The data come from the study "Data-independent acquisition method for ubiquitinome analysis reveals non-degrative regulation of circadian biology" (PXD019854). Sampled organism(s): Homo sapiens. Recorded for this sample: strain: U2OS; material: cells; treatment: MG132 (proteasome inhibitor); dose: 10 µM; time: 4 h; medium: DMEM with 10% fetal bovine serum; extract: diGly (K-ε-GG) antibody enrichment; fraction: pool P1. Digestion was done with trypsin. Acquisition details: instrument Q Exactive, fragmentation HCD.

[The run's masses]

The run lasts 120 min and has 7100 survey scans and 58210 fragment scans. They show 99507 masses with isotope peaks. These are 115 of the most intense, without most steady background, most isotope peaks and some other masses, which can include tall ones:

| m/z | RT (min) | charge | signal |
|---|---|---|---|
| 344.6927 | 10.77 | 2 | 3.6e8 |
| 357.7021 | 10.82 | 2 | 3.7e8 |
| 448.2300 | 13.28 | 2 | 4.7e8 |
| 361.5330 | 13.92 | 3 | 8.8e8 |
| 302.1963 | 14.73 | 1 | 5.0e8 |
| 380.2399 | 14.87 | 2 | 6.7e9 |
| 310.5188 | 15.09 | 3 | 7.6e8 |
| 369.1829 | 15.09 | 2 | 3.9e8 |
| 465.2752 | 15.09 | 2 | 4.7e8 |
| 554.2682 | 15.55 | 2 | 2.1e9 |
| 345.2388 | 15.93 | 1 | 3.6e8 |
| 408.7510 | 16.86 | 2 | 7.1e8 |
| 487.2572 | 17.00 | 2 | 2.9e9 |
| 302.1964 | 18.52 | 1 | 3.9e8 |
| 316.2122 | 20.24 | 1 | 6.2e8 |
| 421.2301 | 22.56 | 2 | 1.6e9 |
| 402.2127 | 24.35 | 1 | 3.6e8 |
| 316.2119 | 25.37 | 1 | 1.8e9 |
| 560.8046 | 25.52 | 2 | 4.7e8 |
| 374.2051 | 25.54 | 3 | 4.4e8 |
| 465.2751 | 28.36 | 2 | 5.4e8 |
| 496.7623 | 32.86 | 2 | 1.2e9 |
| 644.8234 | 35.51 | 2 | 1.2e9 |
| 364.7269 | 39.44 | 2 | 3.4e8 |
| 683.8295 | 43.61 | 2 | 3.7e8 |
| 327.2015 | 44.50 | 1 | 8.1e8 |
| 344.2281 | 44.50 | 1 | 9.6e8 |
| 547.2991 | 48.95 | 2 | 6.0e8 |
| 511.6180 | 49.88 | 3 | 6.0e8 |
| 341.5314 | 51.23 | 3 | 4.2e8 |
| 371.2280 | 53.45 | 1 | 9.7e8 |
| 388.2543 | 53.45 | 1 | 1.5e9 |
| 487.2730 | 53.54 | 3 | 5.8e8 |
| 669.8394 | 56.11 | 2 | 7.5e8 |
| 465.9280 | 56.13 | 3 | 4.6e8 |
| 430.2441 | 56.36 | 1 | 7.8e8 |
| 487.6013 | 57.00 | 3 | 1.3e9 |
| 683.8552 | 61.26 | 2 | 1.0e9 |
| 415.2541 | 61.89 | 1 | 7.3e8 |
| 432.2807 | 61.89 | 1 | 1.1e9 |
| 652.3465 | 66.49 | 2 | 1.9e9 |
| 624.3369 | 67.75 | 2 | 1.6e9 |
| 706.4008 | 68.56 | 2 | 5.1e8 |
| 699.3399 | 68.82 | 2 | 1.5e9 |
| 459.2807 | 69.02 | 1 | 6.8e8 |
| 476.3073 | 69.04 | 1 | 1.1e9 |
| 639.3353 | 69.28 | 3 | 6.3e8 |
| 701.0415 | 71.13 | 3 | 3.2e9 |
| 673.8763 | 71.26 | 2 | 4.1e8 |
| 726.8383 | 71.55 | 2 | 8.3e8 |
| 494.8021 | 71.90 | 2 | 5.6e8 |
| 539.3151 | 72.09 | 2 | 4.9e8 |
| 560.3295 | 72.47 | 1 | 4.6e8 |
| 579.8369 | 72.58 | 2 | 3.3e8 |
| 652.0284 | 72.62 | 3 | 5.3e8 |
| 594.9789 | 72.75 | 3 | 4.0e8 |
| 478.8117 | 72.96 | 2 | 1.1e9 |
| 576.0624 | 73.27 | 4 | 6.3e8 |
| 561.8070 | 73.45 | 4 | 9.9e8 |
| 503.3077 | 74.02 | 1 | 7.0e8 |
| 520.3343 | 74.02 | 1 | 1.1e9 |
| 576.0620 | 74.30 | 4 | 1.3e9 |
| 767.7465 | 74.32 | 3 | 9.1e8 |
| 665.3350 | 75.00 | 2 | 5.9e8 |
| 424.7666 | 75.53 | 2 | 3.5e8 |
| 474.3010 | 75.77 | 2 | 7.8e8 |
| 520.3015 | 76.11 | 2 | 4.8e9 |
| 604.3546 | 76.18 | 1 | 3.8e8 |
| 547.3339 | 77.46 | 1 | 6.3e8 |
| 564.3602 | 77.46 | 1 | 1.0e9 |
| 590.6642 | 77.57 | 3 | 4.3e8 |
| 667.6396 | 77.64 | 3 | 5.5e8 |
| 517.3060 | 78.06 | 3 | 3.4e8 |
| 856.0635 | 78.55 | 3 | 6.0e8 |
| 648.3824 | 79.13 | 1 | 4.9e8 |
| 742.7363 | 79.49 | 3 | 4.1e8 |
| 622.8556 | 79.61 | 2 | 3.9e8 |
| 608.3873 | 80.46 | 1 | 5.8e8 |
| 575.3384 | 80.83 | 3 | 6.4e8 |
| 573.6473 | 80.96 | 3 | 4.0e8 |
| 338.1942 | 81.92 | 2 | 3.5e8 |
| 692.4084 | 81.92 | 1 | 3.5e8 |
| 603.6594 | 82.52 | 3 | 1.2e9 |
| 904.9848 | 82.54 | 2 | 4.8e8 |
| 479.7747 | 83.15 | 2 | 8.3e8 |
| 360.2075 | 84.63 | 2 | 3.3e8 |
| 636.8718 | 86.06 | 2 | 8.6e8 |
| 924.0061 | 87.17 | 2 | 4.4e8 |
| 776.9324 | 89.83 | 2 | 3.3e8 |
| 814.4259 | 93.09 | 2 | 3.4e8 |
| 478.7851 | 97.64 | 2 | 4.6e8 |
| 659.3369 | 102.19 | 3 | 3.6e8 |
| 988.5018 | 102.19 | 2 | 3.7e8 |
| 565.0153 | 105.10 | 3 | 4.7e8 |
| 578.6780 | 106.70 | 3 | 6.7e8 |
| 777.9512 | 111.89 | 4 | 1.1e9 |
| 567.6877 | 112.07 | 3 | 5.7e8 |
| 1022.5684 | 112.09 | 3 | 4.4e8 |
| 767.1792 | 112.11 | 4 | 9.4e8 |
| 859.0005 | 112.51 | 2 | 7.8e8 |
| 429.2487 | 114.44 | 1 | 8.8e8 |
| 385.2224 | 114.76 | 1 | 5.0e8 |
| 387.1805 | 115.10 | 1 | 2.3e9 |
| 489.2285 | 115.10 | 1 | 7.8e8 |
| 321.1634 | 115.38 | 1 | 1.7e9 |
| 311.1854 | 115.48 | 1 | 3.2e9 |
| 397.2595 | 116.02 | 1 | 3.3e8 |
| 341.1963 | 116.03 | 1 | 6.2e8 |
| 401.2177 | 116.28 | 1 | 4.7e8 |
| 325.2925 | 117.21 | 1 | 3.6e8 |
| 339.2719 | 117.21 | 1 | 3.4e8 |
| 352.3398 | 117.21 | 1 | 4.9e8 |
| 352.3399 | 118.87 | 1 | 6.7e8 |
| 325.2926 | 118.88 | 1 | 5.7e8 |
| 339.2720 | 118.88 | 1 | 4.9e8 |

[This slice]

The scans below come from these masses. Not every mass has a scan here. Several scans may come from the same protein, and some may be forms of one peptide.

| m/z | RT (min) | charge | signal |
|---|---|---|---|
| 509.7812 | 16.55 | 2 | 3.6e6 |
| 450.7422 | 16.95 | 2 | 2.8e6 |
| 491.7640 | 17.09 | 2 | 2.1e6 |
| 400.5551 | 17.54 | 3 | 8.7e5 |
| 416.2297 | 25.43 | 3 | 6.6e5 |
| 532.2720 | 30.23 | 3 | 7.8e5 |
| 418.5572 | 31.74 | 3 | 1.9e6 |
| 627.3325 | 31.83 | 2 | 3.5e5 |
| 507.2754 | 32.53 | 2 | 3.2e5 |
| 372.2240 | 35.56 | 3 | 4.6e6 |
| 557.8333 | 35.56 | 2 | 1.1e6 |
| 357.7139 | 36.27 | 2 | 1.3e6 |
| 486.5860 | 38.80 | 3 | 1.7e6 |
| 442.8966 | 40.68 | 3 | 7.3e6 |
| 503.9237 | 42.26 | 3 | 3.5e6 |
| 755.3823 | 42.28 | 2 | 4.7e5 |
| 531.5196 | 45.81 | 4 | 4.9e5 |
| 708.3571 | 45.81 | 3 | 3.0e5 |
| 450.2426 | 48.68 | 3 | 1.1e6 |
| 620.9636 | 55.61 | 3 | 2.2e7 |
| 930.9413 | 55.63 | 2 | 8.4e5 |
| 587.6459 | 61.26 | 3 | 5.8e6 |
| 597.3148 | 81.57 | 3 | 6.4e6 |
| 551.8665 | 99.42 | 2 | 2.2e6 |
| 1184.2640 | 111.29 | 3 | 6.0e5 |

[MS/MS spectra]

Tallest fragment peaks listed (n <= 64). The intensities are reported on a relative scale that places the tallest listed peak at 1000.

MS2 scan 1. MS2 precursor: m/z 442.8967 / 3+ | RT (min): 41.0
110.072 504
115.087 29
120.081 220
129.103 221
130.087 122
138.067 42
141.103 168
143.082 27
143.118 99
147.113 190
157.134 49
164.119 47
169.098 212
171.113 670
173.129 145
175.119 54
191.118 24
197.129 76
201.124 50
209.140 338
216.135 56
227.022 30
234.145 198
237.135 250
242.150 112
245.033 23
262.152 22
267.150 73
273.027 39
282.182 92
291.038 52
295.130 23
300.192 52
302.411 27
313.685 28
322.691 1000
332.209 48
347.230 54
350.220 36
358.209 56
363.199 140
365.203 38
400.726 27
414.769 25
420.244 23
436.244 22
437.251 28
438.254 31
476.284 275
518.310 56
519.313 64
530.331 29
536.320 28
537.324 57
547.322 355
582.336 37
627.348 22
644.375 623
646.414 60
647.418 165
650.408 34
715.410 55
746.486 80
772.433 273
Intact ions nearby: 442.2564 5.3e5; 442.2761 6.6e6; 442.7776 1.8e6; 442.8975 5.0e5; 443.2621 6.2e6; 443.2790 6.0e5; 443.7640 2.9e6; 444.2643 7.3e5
Marked peaks: no ion series assigned
ID: unidentified
Seems to contain ions of: LGAPALTSR (2+), giving b2+ 171.113, y1+ 175.119, b3+ 242.150, y2+ 262.152, y3+ 363.199, y4+ 476.284, y5+ 547.322, y6+ 644.375, y7+ 715.410, y8+ 772.433

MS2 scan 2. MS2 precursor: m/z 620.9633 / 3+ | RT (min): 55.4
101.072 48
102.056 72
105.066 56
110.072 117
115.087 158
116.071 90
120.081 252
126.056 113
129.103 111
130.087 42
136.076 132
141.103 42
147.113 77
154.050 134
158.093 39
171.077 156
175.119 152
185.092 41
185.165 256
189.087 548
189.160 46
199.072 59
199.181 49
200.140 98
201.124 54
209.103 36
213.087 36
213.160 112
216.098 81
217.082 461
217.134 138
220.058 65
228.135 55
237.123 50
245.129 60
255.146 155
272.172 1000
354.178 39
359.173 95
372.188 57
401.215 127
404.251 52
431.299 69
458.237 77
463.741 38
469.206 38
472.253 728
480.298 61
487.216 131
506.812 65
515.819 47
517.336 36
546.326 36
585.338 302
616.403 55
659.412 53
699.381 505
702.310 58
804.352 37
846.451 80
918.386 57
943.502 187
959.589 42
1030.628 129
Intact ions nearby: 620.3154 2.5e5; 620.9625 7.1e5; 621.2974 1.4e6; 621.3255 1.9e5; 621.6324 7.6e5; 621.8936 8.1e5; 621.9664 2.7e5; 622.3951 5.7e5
Marked peaks:
175.119	y1+
272.172	y2+
401.215	y3+
472.253	y4+
585.338	y5+
699.381	y6+
846.451	y7+
943.502	y8+
217.082	b2+
918.386	b7+
158.093	y1-NH3+
255.146	y2-NH3+
463.741	y8-NH3++
199.072	b2-H2O+
189.087	a2+
185.092	int(DP-CO)
200.140	int(NI-CO)
213.087	int(DP)
216.098	int(SQ)
217.134	int(PF-CO)
228.135	int(NI)
245.129	int(PF)
354.178	int(K[GG]E-H2O)
359.173	int(PFN)
372.188	int(K[GG]E)
458.237	int(SQK[GG])
469.206	int(K[GG]ED-H2O)
487.216	int(K[GG]ED)
101.072	immonium Q
102.056	immonium E
120.081	immonium F
ID: SESQK[GG]EDPFNIAEPR
Confidence: 0.99
Source protein: Zinc finger protein 281 (ZNF281, Q9Y2X9)

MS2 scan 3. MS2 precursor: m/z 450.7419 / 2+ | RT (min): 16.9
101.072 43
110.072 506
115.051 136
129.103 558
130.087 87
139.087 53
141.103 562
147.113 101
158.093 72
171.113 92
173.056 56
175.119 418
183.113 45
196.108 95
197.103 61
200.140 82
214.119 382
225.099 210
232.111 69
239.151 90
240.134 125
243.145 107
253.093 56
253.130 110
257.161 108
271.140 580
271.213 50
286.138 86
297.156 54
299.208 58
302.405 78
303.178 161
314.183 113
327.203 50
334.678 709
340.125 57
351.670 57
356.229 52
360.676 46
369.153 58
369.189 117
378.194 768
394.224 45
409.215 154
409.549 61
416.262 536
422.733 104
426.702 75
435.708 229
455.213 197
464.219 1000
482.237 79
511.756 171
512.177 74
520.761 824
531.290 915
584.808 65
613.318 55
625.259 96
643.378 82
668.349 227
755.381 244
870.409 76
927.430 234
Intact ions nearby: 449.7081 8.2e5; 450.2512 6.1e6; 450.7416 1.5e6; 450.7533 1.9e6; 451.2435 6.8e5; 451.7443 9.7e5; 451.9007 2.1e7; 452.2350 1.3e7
Marked peaks: no ion series assigned
ID: unidentified

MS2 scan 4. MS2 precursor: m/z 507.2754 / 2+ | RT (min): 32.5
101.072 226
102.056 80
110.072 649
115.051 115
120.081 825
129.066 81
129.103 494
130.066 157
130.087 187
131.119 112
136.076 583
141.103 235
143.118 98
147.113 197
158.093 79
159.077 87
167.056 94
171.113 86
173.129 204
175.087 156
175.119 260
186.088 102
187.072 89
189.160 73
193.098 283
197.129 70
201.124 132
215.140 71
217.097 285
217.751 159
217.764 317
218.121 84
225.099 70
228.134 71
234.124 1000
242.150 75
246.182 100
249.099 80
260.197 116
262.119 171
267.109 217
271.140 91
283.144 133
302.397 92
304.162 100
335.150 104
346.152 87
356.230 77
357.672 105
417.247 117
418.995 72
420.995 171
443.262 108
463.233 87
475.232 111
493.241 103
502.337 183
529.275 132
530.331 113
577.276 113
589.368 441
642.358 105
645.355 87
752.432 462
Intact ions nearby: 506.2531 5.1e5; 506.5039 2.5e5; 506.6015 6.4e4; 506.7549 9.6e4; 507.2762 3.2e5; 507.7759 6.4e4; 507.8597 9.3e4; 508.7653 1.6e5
Marked peaks:
147.113	y1+
260.197	y2+
502.337	y3+
589.368	y4+
752.432	y5+
262.119	b2+
129.103	y1-H2O+
130.087	y1-NH3+
234.124	a2+
443.262	int(SK[GG]L)
475.232	int(YSK[GG]-H2O)
493.241	int(YSK[GG])
120.081	immonium F
136.076	immonium Y
ID: NFYSK[GG]LK
Confidence: 0.99
Source protein: Zinc finger ZZ-type and EF-hand domain-containing protein 1 (ZZEF1, O43149) (or a close relative)

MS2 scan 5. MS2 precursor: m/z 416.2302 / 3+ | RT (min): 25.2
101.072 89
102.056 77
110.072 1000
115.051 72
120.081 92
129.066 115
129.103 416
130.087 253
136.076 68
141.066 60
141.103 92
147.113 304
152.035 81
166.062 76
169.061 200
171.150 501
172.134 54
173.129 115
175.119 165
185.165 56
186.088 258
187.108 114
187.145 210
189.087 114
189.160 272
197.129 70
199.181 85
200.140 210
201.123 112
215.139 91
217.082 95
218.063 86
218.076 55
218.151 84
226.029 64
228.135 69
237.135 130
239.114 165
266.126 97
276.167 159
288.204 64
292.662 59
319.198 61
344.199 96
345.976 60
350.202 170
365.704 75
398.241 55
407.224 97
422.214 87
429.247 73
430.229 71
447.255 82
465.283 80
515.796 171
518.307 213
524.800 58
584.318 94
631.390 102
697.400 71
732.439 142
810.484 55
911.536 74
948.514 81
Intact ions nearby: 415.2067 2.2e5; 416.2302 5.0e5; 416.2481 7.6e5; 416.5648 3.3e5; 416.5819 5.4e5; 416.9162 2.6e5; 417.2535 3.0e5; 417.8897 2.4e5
Marked peaks:
175.119	y1+
276.167	y2+
518.307	y3+
631.390	y4+
732.439	y5+
948.514	y7+
186.088	b2+
169.061	b2-NH3+
101.072	immonium Q
102.056	immonium E
ID: GQISETLK[GG]TR
Confidence: 0.99
Source protein: Hexokinase-1 (HK1, P19367)
Likely interfering peptide: VVHTILHQTAK (3+), giving y1+ 147.113, y2+ 218.151, y3+ 319.198, y4+ 447.255, y5+ 584.318, y6+ 697.400, y7+ 810.484, y8+ 911.536

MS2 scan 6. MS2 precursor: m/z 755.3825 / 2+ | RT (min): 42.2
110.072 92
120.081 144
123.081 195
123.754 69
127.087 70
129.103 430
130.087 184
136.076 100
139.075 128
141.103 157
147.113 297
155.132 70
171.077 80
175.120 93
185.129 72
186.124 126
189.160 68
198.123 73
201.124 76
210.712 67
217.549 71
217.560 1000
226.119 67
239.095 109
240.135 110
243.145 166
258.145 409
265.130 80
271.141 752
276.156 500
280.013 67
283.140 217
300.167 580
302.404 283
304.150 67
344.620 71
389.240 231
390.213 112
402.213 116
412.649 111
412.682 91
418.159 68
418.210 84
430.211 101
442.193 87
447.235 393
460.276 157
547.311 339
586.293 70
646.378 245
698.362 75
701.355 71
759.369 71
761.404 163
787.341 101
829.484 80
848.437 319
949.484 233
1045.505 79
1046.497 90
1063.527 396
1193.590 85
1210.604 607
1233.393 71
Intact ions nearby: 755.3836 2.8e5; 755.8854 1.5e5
Marked peaks:
147.113	y1+
276.156	y2+
389.240	y3+
460.276	y4+
547.311	y5+
646.378	y6+
761.404	y7+
848.437	y8+
949.484	y9+
1063.527	y10+
1210.604	y11+
300.167	b2+
447.235	b3+
129.103	y1-H2O+
130.087	y1-NH3+
258.145	y2-H2O+
1046.497	y10-NH3+
283.140	b2-NH3+
430.211	b3-NH3+
185.129	int(AI)
390.213	int(K[GG]F)
418.159	int(NTSD)
120.081	immonium F
ID: GK[GG]FNTSDVSAIEK
Confidence: 0.99
Source protein: Hexokinase-1 (HK1, P19367)

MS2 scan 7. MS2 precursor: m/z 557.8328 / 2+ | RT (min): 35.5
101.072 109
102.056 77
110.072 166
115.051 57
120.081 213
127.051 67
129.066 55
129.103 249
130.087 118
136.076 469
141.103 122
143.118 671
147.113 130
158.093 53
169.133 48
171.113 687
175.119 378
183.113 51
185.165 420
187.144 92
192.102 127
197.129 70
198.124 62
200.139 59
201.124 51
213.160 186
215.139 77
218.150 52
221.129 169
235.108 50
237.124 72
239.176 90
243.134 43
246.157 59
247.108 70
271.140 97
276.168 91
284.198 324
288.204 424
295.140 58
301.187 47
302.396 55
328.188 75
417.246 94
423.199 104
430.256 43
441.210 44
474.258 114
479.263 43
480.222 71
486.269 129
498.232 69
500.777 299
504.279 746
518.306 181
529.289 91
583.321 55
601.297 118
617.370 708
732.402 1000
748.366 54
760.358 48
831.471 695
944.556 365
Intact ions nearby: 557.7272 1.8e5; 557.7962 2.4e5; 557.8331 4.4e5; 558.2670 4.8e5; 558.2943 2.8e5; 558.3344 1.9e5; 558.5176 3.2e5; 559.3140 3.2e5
Marked peaks:
175.119	y1+
276.168	y2+
518.306	y3+
617.370	y4+
732.402	y5+
831.471	y6+
944.556	y7+
171.113	b2+
284.198	b3+
158.093	y1-NH3+
143.118	a2+
185.165	int(VI-CO)
213.160	int(VI)
328.188	int(IVD)
ID: AVIVDVK[GG]TR
Confidence: 0.99
Source protein: Zinc finger ZZ-type and EF-hand domain-containing protein 1 (ZZEF1, O43149)

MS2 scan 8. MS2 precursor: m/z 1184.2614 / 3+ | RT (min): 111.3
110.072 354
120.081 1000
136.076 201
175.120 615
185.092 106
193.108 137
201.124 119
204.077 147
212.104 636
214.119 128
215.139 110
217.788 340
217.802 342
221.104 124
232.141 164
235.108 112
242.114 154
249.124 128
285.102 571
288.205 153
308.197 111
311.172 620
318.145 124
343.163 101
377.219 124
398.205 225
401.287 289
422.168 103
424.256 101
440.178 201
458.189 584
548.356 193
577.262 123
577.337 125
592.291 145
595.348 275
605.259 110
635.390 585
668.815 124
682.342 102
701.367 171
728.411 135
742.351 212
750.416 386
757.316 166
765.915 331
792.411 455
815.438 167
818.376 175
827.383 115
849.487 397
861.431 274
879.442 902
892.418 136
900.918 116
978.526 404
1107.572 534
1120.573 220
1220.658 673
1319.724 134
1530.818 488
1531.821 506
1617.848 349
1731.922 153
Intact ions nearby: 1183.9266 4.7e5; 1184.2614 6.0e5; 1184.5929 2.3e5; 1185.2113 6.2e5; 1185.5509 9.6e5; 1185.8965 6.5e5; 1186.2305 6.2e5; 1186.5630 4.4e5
Marked peaks:
175.120	y1+
288.205	y2+
401.287	y3+
548.356	y4+
635.390	y5+
750.416	y6+
849.487	y7+
978.526	y8+
1107.572	y9+
1220.658	y10+
1319.724	y11+
1530.818	y13+
765.915	y13++
1617.848	y14+
285.102	b2+
592.291	b5+
792.411	b7+
879.442	b8+
668.815	b13++
742.351	b14++
221.104	b2-CH4SO+
728.411	b7-CH4SO+
815.438	b8-CH4SO+
861.431	b8-H2O+
827.383	b16-H2O++
900.918	b17-H2O++
185.092	int(SP)
201.124	int(LS)
212.104	int(PN)
214.119	int(NV)
235.108	int(FS)
242.114	int(SPG)
249.124	int(TF)
308.197	int(PPL)
311.172	int(PNV)
343.163	int(PGST)
398.205	int(SPNV)
424.256	int(PNVL)
458.189	int(PGSTD)
595.348	int(PPLSLS)
605.259	int(PGSTDF)
682.342	int(PNVLEE)
110.072	immonium H
120.081	immonium F
1531.821	y13+ isotope
ID: HM[Oxidation]PPLSLSPGSTDFSTFLSPNVLEEVDSFLIR selected as M+2
Confidence: 0.95
Source protein: Zinc finger ZZ-type and EF-hand domain-containing protein 1 (ZZEF1, O43149)

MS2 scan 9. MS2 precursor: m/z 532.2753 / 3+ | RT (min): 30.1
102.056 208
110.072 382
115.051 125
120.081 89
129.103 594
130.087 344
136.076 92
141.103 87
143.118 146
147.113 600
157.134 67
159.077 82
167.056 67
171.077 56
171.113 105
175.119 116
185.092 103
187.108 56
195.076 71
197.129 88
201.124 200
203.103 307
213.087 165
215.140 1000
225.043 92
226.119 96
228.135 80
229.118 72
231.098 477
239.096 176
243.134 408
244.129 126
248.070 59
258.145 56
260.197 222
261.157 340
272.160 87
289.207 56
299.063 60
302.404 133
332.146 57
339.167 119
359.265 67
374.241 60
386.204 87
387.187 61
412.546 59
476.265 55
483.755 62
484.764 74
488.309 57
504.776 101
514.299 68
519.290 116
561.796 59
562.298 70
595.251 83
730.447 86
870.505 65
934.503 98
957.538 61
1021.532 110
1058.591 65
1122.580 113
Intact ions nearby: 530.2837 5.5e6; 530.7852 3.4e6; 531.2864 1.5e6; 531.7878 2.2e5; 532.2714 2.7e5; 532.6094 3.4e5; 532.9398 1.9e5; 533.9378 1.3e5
Marked peaks:
147.113	y1+
260.197	y2+
359.265	y3+
488.309	y4+
730.447	y5+
934.503	y7+
1021.532	y8+
1122.580	y9+
561.796	y9++
243.134	b2+
129.103	y1-H2O+
130.087	y1-NH3+
870.505	y7-CH4SO+
957.538	y8-CH4SO+
1058.591	y9-CH4SO+
215.140	a2+
332.146	int(TET)
102.056	immonium E
562.298	y9++ isotope
ID: LETETSGM[Oxidation]K[GG]EVLK
Confidence: 0.90
Source protein: Adenomatous polyposis coli protein 2 (APC2, O95996)

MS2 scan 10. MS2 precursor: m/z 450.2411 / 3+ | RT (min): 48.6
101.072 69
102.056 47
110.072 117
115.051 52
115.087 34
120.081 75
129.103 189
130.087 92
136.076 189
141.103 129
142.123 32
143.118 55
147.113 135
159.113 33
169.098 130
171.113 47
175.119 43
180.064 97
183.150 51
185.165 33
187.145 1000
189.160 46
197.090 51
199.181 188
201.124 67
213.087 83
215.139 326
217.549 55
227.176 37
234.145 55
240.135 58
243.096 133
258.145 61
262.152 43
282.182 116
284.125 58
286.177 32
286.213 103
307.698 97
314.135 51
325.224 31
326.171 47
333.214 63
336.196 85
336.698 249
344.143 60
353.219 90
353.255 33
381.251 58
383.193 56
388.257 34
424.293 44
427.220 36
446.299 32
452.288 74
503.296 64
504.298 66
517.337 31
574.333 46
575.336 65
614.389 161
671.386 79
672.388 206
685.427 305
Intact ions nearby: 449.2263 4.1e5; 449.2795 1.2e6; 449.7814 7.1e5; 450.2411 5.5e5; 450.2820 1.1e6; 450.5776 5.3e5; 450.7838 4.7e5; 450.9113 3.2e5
Marked peaks:
147.113	y1+
388.257	y3+
314.135	b3+
427.220	b4+
129.103	y1-H2O+
130.087	y1-NH3+
258.145	y2-NH3+
171.113	a2+
101.072	immonium Q
102.056	immonium E
136.076	immonium Y
ID: TPDLYEK[GG]LQK
Confidence: 0.50
Source protein: Zinc finger ZZ-type and EF-hand domain-containing protein 1 (ZZEF1, O43149), if the peptide is right

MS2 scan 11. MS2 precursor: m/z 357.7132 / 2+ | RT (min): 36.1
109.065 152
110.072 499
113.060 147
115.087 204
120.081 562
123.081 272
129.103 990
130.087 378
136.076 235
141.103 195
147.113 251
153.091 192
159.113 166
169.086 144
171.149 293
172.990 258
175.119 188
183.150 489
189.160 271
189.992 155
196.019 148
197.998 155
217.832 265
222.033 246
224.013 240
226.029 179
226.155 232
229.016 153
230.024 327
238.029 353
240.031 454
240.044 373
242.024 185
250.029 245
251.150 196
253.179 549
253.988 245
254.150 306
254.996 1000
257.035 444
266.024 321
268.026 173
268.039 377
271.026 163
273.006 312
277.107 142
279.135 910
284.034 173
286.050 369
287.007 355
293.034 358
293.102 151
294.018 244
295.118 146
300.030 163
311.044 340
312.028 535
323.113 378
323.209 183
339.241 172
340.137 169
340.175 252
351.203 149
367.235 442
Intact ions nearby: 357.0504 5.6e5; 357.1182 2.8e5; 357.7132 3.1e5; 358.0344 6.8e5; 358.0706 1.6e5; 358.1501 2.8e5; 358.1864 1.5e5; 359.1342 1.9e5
Marked peaks: no ion series assigned
ID: none found

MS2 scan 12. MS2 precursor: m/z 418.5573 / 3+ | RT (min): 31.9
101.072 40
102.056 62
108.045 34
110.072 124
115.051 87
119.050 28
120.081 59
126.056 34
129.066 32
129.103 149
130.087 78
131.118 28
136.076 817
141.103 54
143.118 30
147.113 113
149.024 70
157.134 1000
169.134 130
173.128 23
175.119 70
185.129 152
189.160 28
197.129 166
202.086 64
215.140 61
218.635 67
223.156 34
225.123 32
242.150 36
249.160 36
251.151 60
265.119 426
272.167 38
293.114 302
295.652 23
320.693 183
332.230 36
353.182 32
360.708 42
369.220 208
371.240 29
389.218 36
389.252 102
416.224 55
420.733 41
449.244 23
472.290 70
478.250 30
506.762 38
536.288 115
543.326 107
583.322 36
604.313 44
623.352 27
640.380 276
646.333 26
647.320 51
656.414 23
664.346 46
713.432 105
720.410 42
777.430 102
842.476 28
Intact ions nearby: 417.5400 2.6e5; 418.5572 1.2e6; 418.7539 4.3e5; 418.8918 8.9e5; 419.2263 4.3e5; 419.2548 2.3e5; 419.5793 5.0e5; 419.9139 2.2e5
Marked peaks:
147.113	y1+
389.252	y2+
536.288	y3+
664.346	y4+
777.430	y5+
389.218	y5++
185.129	b2+
129.103	y1-H2O+
130.087	y1-NH3+
371.240	y2-H2O+
472.290	y3-CH4SO+
646.333	y4-H2O+
647.320	y4-NH3+
713.432	y5-CH4SO+
842.476	y6-CH4SO+
157.134	a2+
101.072	immonium Q
102.056	immonium E
136.076	immonium Y
ID: AIYELQM[Oxidation]K[GG]K
Confidence: 0.99
Source protein: Zinc finger ZZ-type and EF-hand domain-containing protein 1 (ZZEF1, O43149)

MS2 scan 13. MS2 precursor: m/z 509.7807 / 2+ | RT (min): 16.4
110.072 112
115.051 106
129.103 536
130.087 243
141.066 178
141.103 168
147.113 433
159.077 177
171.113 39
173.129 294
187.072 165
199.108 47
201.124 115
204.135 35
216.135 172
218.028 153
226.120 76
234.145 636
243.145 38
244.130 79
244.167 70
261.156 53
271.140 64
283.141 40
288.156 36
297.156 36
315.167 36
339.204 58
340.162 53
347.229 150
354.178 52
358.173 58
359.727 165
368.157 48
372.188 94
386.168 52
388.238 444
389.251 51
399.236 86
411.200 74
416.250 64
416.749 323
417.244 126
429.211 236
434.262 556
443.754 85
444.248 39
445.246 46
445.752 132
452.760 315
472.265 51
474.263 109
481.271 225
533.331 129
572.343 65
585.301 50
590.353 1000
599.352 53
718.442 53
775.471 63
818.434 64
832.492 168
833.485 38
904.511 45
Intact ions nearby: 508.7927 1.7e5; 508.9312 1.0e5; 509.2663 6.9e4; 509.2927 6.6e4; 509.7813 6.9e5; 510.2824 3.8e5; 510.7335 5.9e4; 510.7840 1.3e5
Marked peaks:
147.113	y1+
234.145	y2+
347.229	y3+
434.262	y4+
533.331	y5+
590.353	y6+
832.492	y7+
416.749	y7++
474.263	y8++
187.072	b2+
429.211	b3+
585.301	b5+
129.103	y1-H2O+
130.087	y1-NH3+
216.135	y2-H2O+
416.250	y4-H2O+
572.343	y6-H2O+
411.200	b3-H2O+
159.077	a2+
173.129	int(SL-CO)
201.124	int(SL)
226.120	int(GVS-H2O)
244.130	int(GVS)
288.156	int(SLS)
358.173	int(DK[GG])
399.236	int(K[GG]GV)
ID: ADK[GG]GVSLSK
Confidence: 0.99
Source protein: Zinc finger ZZ-type and EF-hand domain-containing protein 1 (ZZEF1, O43149)

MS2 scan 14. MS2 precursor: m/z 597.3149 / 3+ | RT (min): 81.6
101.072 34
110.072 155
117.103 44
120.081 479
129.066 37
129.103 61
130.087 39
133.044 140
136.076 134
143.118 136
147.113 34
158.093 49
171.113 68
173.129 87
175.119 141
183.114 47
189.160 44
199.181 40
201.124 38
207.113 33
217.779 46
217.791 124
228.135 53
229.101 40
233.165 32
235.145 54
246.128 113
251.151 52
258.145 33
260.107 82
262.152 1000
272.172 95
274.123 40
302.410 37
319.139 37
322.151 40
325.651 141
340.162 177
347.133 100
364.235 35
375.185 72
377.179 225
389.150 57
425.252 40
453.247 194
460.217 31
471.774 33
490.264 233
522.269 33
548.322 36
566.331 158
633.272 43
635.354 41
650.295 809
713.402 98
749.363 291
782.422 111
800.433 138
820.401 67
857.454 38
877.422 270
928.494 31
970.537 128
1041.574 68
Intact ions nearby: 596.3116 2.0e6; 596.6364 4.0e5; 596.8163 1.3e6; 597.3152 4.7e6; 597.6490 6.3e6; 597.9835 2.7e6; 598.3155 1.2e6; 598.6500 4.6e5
Marked peaks:
175.119	y1+
262.152	y2+
377.179	y3+
490.264	y4+
650.295	y5+
325.651	y5++
749.363	y6+
375.185	y6++
820.401	y7+
877.422	y8+
340.162	b3+
453.247	b4+
566.331	b5+
713.402	b6+
800.433	b7+
970.537	b9+
1041.574	b10+
158.093	y1-NH3+
633.272	y5-NH3+
322.151	b3-H2O+
548.322	b5-H2O+
782.422	b7-H2O+
425.252	a4+
101.072	int(GA-CO)
129.066	int(GA)
143.118	int(LG-CO)
171.113	int(LG)
173.129	int(SL-CO)
183.114	int(SL-H2O)
201.124	int(SL)
228.135	int(GAV)
246.128	int(C[Carbamidomethyl]L-CO)
251.151	int(HL)
258.145	int(SLG)
260.107	int(VC[Carbamidomethyl])
274.123	int(C[Carbamidomethyl]L)
364.235	int(HLL)
389.150	int(C[Carbamidomethyl]LD)
110.072	immonium H
120.081	immonium F
133.044	immonium C(cam)
ID: TTHLLFSLGAVC[Carbamidomethyl]LDSR
Confidence: 0.99
Source protein: Zinc finger ZZ-type and EF-hand domain-containing protein 1 (ZZEF1, O43149)

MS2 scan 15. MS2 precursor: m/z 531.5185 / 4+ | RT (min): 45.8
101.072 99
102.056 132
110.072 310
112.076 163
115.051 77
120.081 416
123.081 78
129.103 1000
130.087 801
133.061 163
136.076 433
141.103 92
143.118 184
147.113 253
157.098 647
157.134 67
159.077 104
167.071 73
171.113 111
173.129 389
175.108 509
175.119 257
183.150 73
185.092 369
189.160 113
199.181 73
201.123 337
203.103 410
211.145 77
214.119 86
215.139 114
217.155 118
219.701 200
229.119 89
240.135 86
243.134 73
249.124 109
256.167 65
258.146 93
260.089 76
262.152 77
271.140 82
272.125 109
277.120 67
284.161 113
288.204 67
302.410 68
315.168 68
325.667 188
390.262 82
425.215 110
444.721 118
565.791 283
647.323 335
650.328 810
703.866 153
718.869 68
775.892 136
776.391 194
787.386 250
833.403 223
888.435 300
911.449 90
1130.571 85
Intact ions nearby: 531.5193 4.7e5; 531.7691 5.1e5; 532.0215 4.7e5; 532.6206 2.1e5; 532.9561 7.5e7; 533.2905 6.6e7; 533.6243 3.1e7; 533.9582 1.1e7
Marked peaks:
175.119	y1+
262.152	y2+
425.215	y3+
650.328	y5+
325.667	y5++
787.386	y6+
888.435	y7+
444.721	y7++
1130.571	y8+
565.791	y8++
647.323	y9++
703.866	y10++
775.892	y12++
833.403	y13++
911.449	y15++
203.103	b2+
185.092	b2-H2O+
284.161	b3-H2O+
175.108	a2+
129.103	int(VG-CO)
157.098	int(VG)
173.129	int(TV-CO)
201.123	int(TV)
240.135	int(TVG-H2O)
256.167	int(VGV)
258.146	int(TVG)
260.089	int(DGS)
272.125	int(GVD)
101.072	immonium Q
110.072	immonium H
136.076	immonium Y
776.391	y12++ isotope
ID: TTVGVDGSLYK[GG]THPQYSR
Confidence: 0.99
Source protein: Hexokinase-1 (HK1, P19367)

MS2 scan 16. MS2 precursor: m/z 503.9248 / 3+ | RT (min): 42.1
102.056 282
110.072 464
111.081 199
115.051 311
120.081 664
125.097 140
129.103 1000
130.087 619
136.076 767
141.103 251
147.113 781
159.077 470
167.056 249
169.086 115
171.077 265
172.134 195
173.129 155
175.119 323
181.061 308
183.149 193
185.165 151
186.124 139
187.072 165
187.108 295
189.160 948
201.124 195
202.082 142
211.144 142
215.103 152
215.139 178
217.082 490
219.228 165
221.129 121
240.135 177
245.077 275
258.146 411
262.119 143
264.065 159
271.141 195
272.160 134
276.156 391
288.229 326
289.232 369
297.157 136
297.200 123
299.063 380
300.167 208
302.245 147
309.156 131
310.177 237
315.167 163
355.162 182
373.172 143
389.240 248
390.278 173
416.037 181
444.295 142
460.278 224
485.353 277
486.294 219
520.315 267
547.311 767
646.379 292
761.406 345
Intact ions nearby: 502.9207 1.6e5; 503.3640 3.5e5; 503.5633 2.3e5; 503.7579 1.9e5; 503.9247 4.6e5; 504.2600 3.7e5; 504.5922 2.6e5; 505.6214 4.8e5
Same neutral mass as scan 6, at another charge and at about the same time. Recurring here: scan 6's b2+, y1+, y2+, y3+, y4+, y5+, y6+ and y7+.
Marked peaks:
147.113	y1+
276.156	y2+
389.240	y3+
460.278	y4+
547.311	y5+
646.379	y6+
761.406	y7+
300.167	b2+
129.103	y1-H2O+
130.087	y1-NH3+
258.146	y2-H2O+
272.160	int(SAI)
373.172	int(DVSA)
102.056	immonium E
120.081	immonium F
ID: GK[GG]FNTSDVSAIEK
Confidence: 0.99
Source protein: Hexokinase-1 (HK1, P19367)

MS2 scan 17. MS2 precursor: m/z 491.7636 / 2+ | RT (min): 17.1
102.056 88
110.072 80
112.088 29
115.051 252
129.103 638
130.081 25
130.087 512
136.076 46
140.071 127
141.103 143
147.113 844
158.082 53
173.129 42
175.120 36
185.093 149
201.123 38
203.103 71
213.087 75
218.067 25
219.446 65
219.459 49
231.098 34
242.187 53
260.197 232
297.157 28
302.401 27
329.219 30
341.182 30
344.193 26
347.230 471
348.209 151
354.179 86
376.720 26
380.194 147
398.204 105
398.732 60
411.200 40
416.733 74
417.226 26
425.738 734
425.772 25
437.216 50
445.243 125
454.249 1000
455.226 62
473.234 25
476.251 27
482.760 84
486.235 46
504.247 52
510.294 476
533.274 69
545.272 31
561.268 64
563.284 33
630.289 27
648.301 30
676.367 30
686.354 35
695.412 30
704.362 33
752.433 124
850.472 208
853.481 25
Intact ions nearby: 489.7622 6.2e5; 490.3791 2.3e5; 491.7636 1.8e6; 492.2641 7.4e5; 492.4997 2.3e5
Marked peaks:
147.113	y1+
260.197	y2+
347.230	y3+
510.294	y4+
752.433	y5+
376.720	y5++
853.481	y6+
231.098	b2+
473.234	b3+
129.103	y1-H2O+
130.087	y1-NH3+
242.187	y2-H2O+
329.219	y3-H2O+
213.087	b2-H2O+
455.226	b3-H2O+
102.056	a1+
203.103	a2+
445.243	a3+
482.760	precursor-H2O++
136.076	immonium Y
ID: ETK[GG]YSLK
Confidence: 0.99
Source protein: ER membrane protein complex subunit 2 (EMC2, Q15006)

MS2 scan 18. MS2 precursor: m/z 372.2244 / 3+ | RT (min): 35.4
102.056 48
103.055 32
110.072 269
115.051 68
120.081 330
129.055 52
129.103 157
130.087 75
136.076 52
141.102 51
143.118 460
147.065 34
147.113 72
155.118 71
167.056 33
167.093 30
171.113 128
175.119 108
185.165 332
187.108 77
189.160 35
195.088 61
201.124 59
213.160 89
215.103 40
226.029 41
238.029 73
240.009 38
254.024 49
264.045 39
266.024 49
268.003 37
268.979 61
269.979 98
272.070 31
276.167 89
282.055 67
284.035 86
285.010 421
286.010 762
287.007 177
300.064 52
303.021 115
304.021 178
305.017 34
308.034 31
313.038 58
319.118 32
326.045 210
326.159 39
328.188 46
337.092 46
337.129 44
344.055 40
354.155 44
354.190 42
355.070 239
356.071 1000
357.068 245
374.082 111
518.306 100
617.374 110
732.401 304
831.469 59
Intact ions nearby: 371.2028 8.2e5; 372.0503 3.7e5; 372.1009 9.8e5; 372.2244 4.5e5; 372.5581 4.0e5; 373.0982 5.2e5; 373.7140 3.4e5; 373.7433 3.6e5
Same neutral mass as scan 7, at another charge and at about the same time. Shared peaks include scan 7's b2+, y1+, y2+, y3+, y4+, y5+ and y6+.
Marked peaks:
175.119	y1+
276.167	y2+
518.306	y3+
617.374	y4+
732.401	y5+
831.469	y6+
171.113	b2+
143.118	a2+
ID: AVIVDVK[GG]TR
Confidence: 0.99
Source protein: Zinc finger ZZ-type and EF-hand domain-containing protein 1 (ZZEF1, O43149)

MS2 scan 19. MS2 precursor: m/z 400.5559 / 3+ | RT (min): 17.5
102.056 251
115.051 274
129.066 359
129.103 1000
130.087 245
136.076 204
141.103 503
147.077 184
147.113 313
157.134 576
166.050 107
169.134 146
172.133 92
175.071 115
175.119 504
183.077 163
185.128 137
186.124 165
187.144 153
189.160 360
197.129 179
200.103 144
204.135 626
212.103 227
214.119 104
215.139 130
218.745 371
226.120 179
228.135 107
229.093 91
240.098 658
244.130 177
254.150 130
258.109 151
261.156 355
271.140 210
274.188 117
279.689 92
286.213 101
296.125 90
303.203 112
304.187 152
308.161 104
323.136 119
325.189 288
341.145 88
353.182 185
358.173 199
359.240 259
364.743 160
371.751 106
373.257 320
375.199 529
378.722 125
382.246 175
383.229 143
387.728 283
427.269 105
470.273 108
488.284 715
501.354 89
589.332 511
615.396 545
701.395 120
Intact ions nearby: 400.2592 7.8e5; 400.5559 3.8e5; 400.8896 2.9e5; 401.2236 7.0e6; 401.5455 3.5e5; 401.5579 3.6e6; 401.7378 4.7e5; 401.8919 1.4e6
Marked peaks:
175.119	y1+
359.240	y3+
488.284	y4+
701.395	y6+
200.103	b2+
470.273	y4-H2O+
183.077	b2-NH3+
240.098	b3-NH3+
102.056	immonium E
ID: AQGK[GG]NVEAIR
Confidence: 0.80
Source protein: ER membrane protein complex subunit 2 (EMC2, Q15006), if the peptide is right

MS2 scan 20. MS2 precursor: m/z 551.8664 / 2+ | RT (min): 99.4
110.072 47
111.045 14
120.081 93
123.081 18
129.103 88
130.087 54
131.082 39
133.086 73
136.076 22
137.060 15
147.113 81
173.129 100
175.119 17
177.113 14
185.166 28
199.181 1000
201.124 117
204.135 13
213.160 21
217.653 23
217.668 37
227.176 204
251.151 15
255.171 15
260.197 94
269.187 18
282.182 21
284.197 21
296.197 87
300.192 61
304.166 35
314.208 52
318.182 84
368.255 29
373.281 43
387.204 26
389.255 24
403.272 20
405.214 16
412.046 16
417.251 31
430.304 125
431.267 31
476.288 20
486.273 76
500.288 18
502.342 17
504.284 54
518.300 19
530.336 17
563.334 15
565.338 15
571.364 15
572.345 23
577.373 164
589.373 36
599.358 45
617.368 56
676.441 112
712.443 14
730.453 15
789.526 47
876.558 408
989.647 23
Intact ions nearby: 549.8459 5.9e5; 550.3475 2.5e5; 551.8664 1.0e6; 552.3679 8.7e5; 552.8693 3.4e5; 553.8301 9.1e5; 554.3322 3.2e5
Marked peaks:
147.113	y1+
260.197	y2+
373.281	y3+
430.304	y4+
577.373	y5+
676.441	y6+
789.526	y7+
876.558	y8+
989.647	y9+
227.176	b2+
314.208	b3+
730.453	b7+
129.103	y1-H2O+
130.087	y1-NH3+
296.197	b3-H2O+
712.443	b7-H2O+
199.181	a2+
173.129	int(IS-CO)
185.166	int(LV-CO)
201.124	int(IS)
213.160	int(LV)
282.182	int(SLV-H2O)
284.197	int(GLL)
300.192	int(SLV)
304.166	int(VFG)
318.182	int(FGL)
417.251	int(LVFG)
431.267	int(FGLL)
120.081	immonium F
ID: LISLVFGLLK
Confidence: 0.99
Source protein: Vacuolar protein sorting-associated protein 54 (VPS54, Q9P1Q0)

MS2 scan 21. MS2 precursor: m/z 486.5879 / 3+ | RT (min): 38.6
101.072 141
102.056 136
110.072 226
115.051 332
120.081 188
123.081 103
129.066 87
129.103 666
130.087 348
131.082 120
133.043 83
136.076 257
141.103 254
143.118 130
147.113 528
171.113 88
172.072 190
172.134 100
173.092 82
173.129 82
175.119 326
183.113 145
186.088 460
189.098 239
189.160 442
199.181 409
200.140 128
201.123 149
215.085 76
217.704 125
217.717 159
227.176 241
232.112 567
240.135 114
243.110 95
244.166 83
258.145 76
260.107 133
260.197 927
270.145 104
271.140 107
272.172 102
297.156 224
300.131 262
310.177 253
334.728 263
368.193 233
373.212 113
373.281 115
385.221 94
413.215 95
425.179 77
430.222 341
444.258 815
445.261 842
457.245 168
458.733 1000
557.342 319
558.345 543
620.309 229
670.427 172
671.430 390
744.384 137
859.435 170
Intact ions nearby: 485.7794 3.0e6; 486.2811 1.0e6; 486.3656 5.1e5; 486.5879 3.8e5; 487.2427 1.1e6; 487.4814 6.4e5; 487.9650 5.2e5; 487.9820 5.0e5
Marked peaks: no ion series assigned
ID: no confident match
Seems to contain ions of: GGGQIIPTAR (2+), giving b2+ 115.051, b3+ 172.072, y1+ 175.119, b4+ 300.131, b5+ 413.215, y4+ 444.258, y5+ 557.342, y6+ 670.427

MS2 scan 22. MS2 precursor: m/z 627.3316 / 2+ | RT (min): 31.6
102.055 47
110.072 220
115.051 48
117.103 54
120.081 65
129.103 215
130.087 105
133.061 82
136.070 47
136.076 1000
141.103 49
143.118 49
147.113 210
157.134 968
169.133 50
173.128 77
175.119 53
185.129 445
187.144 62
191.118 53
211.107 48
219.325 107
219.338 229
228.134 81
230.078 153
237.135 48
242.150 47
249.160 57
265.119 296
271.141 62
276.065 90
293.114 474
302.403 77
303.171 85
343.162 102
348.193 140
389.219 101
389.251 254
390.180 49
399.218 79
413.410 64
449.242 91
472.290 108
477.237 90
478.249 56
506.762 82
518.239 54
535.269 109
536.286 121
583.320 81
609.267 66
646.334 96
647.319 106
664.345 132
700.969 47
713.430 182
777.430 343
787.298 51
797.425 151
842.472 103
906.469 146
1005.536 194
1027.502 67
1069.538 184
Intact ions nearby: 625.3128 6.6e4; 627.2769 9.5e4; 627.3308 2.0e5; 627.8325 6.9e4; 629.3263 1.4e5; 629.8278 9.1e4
The same neutral mass as scan 12, in a different charge state and at about the same time. Shared peaks include that scan's b2+, y1+, y2+, y3+, y4+, y5+ and y5++.
Marked peaks:
147.113	y1+
389.251	y2+
536.286	y3+
664.345	y4+
777.430	y5+
389.219	y5++
906.469	y6+
1069.538	y7+
535.269	y7++
185.129	b2+
348.193	b3+
477.237	b4+
129.103	y1-H2O+
130.087	y1-NH3+
472.290	y3-CH4SO+
646.334	y4-H2O+
647.319	y4-NH3+
713.430	y5-CH4SO+
842.472	y6-CH4SO+
1005.536	y7-CH4SO+
157.134	a2+
449.242	a4+
242.150	int(LQ)
265.119	int(YE-CO)
293.114	int(YE)
390.180	int(M[Oxidation]K[GG])
518.239	int(QM[Oxidation]K[GG])
102.055	immonium E
136.076	immonium Y
ID: AIYELQM[Oxidation]K[GG]K
Confidence: 0.99
Source protein: Zinc finger ZZ-type and EF-hand domain-containing protein 1 (ZZEF1, O43149)

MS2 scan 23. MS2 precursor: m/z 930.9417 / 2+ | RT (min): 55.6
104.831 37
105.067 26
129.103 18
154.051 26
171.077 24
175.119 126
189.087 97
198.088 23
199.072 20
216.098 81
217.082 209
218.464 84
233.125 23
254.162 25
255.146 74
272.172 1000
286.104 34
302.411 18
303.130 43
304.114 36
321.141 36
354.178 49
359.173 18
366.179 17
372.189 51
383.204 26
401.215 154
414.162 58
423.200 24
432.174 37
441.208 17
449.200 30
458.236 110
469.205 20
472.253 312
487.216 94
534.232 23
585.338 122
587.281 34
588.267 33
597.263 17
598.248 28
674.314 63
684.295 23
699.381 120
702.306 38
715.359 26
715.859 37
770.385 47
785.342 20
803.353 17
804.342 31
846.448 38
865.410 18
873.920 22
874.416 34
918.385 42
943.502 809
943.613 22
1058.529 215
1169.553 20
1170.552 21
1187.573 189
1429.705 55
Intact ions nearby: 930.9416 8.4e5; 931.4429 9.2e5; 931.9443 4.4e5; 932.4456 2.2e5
Same neutral mass as scan 2, in a different charge state and at about the same time. Shared peaks include scan 2's y1+, y2+, y3+, y4+, y5+, y6+, y7+ and y8+.
Marked peaks:
175.119	y1+
272.172	y2+
401.215	y3+
472.253	y4+
585.338	y5+
699.381	y6+
846.448	y7+
943.502	y8+
1058.529	y9+
1187.573	y10+
1429.705	y11+
715.359	y11++
217.082	b2+
304.114	b3+
432.174	b4+
674.314	b5+
803.353	b6+
918.385	b7+
254.162	y2-H2O+
255.146	y2-NH3+
383.204	y3-H2O+
1169.553	y10-H2O+
1170.552	y10-NH3+
770.385	y12-H2O++
199.072	b2-H2O+
286.104	b3-H2O+
414.162	b4-H2O+
785.342	b6-H2O+
189.087	a2+
198.088	int(SQ-H2O)
216.098	int(SQ)
354.178	int(K[GG]E-H2O)
359.173	int(PFN)
372.189	int(K[GG]E)
458.236	int(SQK[GG])
469.205	int(K[GG]ED-H2O)
487.216	int(K[GG]ED)
587.281	int(ESQK[GG])
715.859	y11++ isotope
ID: SESQK[GG]EDPFNIAEPR
Confidence: 0.99
Source protein: Zinc finger protein 281 (ZNF281, Q9Y2X9)

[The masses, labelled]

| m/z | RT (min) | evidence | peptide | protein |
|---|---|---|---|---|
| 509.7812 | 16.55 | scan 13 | ADK[GG]GVSLSK | ZZEF1 |
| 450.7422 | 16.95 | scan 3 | not assigned | - |
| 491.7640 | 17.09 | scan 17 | ETK[GG]YSLK | EMC2 |
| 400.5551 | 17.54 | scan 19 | AQGK[GG]NVEAIR (uncertain) | EMC2, if the peptide is right |
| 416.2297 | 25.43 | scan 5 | GQISETLK[GG]TR | HK1 |
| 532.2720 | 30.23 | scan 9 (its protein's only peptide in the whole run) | LETETSGM[Oxidation]K[GG]EVLK | APC2 (rests on one peptide) |
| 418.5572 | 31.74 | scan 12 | AIYELQM[Oxidation]K[GG]K | ZZEF1 |
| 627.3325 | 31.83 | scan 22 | AIYELQM[Oxidation]K[GG]K | ZZEF1 |
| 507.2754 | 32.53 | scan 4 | NFYSK[GG]LK | ZZEF1 (or a close relative) |
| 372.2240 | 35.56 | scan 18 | AVIVDVK[GG]TR | ZZEF1 |
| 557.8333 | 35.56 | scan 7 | AVIVDVK[GG]TR | ZZEF1 |
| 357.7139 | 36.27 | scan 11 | not assigned | - |
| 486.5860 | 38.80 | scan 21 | not assigned | - |
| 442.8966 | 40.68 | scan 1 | not assigned | - |
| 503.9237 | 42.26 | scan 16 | GK[GG]FNTSDVSAIEK | HK1 |
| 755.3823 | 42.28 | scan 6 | GK[GG]FNTSDVSAIEK | HK1 |
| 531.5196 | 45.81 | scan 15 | TTVGVDGSLYK[GG]THPQYSR | HK1 |
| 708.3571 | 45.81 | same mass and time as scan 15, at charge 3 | TTVGVDGSLYK[GG]THPQYSR | HK1 |
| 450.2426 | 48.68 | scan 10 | TPDLYEK[GG]LQK (only a guess) | ZZEF1, if the peptide is right |
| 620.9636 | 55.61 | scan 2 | SESQK[GG]EDPFNIAEPR | ZNF281 |
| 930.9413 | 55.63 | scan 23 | SESQK[GG]EDPFNIAEPR | ZNF281 |
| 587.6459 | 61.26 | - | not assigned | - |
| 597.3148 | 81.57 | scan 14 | TTHLLFSLGAVC[Carbamidomethyl]LDSR | ZZEF1 |
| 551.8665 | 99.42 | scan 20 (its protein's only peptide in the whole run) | LISLVFGLLK | VPS54 (rests on one peptide) |
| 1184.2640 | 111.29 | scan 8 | HM[Oxidation]PPLSLSPGSTDFSTFLSPNVLEEVDSFLIR selected as M+2 | ZZEF1 |

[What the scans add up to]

- Scans 4, 7, 8, 12, 13, 14, 18 and 22: 6 peptides of Zinc finger ZZ-type and EF-hand domain-containing protein 1 (ZZEF1, O43149). These scans cover residues 431-462, 773-779, 2025-2033, 2181-2196, 2285-2293 and 2483-2491 of its 2961 residues. 1 of the peptides could also come from a close relative. Scan 10 may belong here too.
- Scans 5, 6, 15 and 16: 3 peptides of Hexokinase-1 (HK1, P19367). These scans cover residues 332-344, 408-425 and 770-779 of its 917 residues.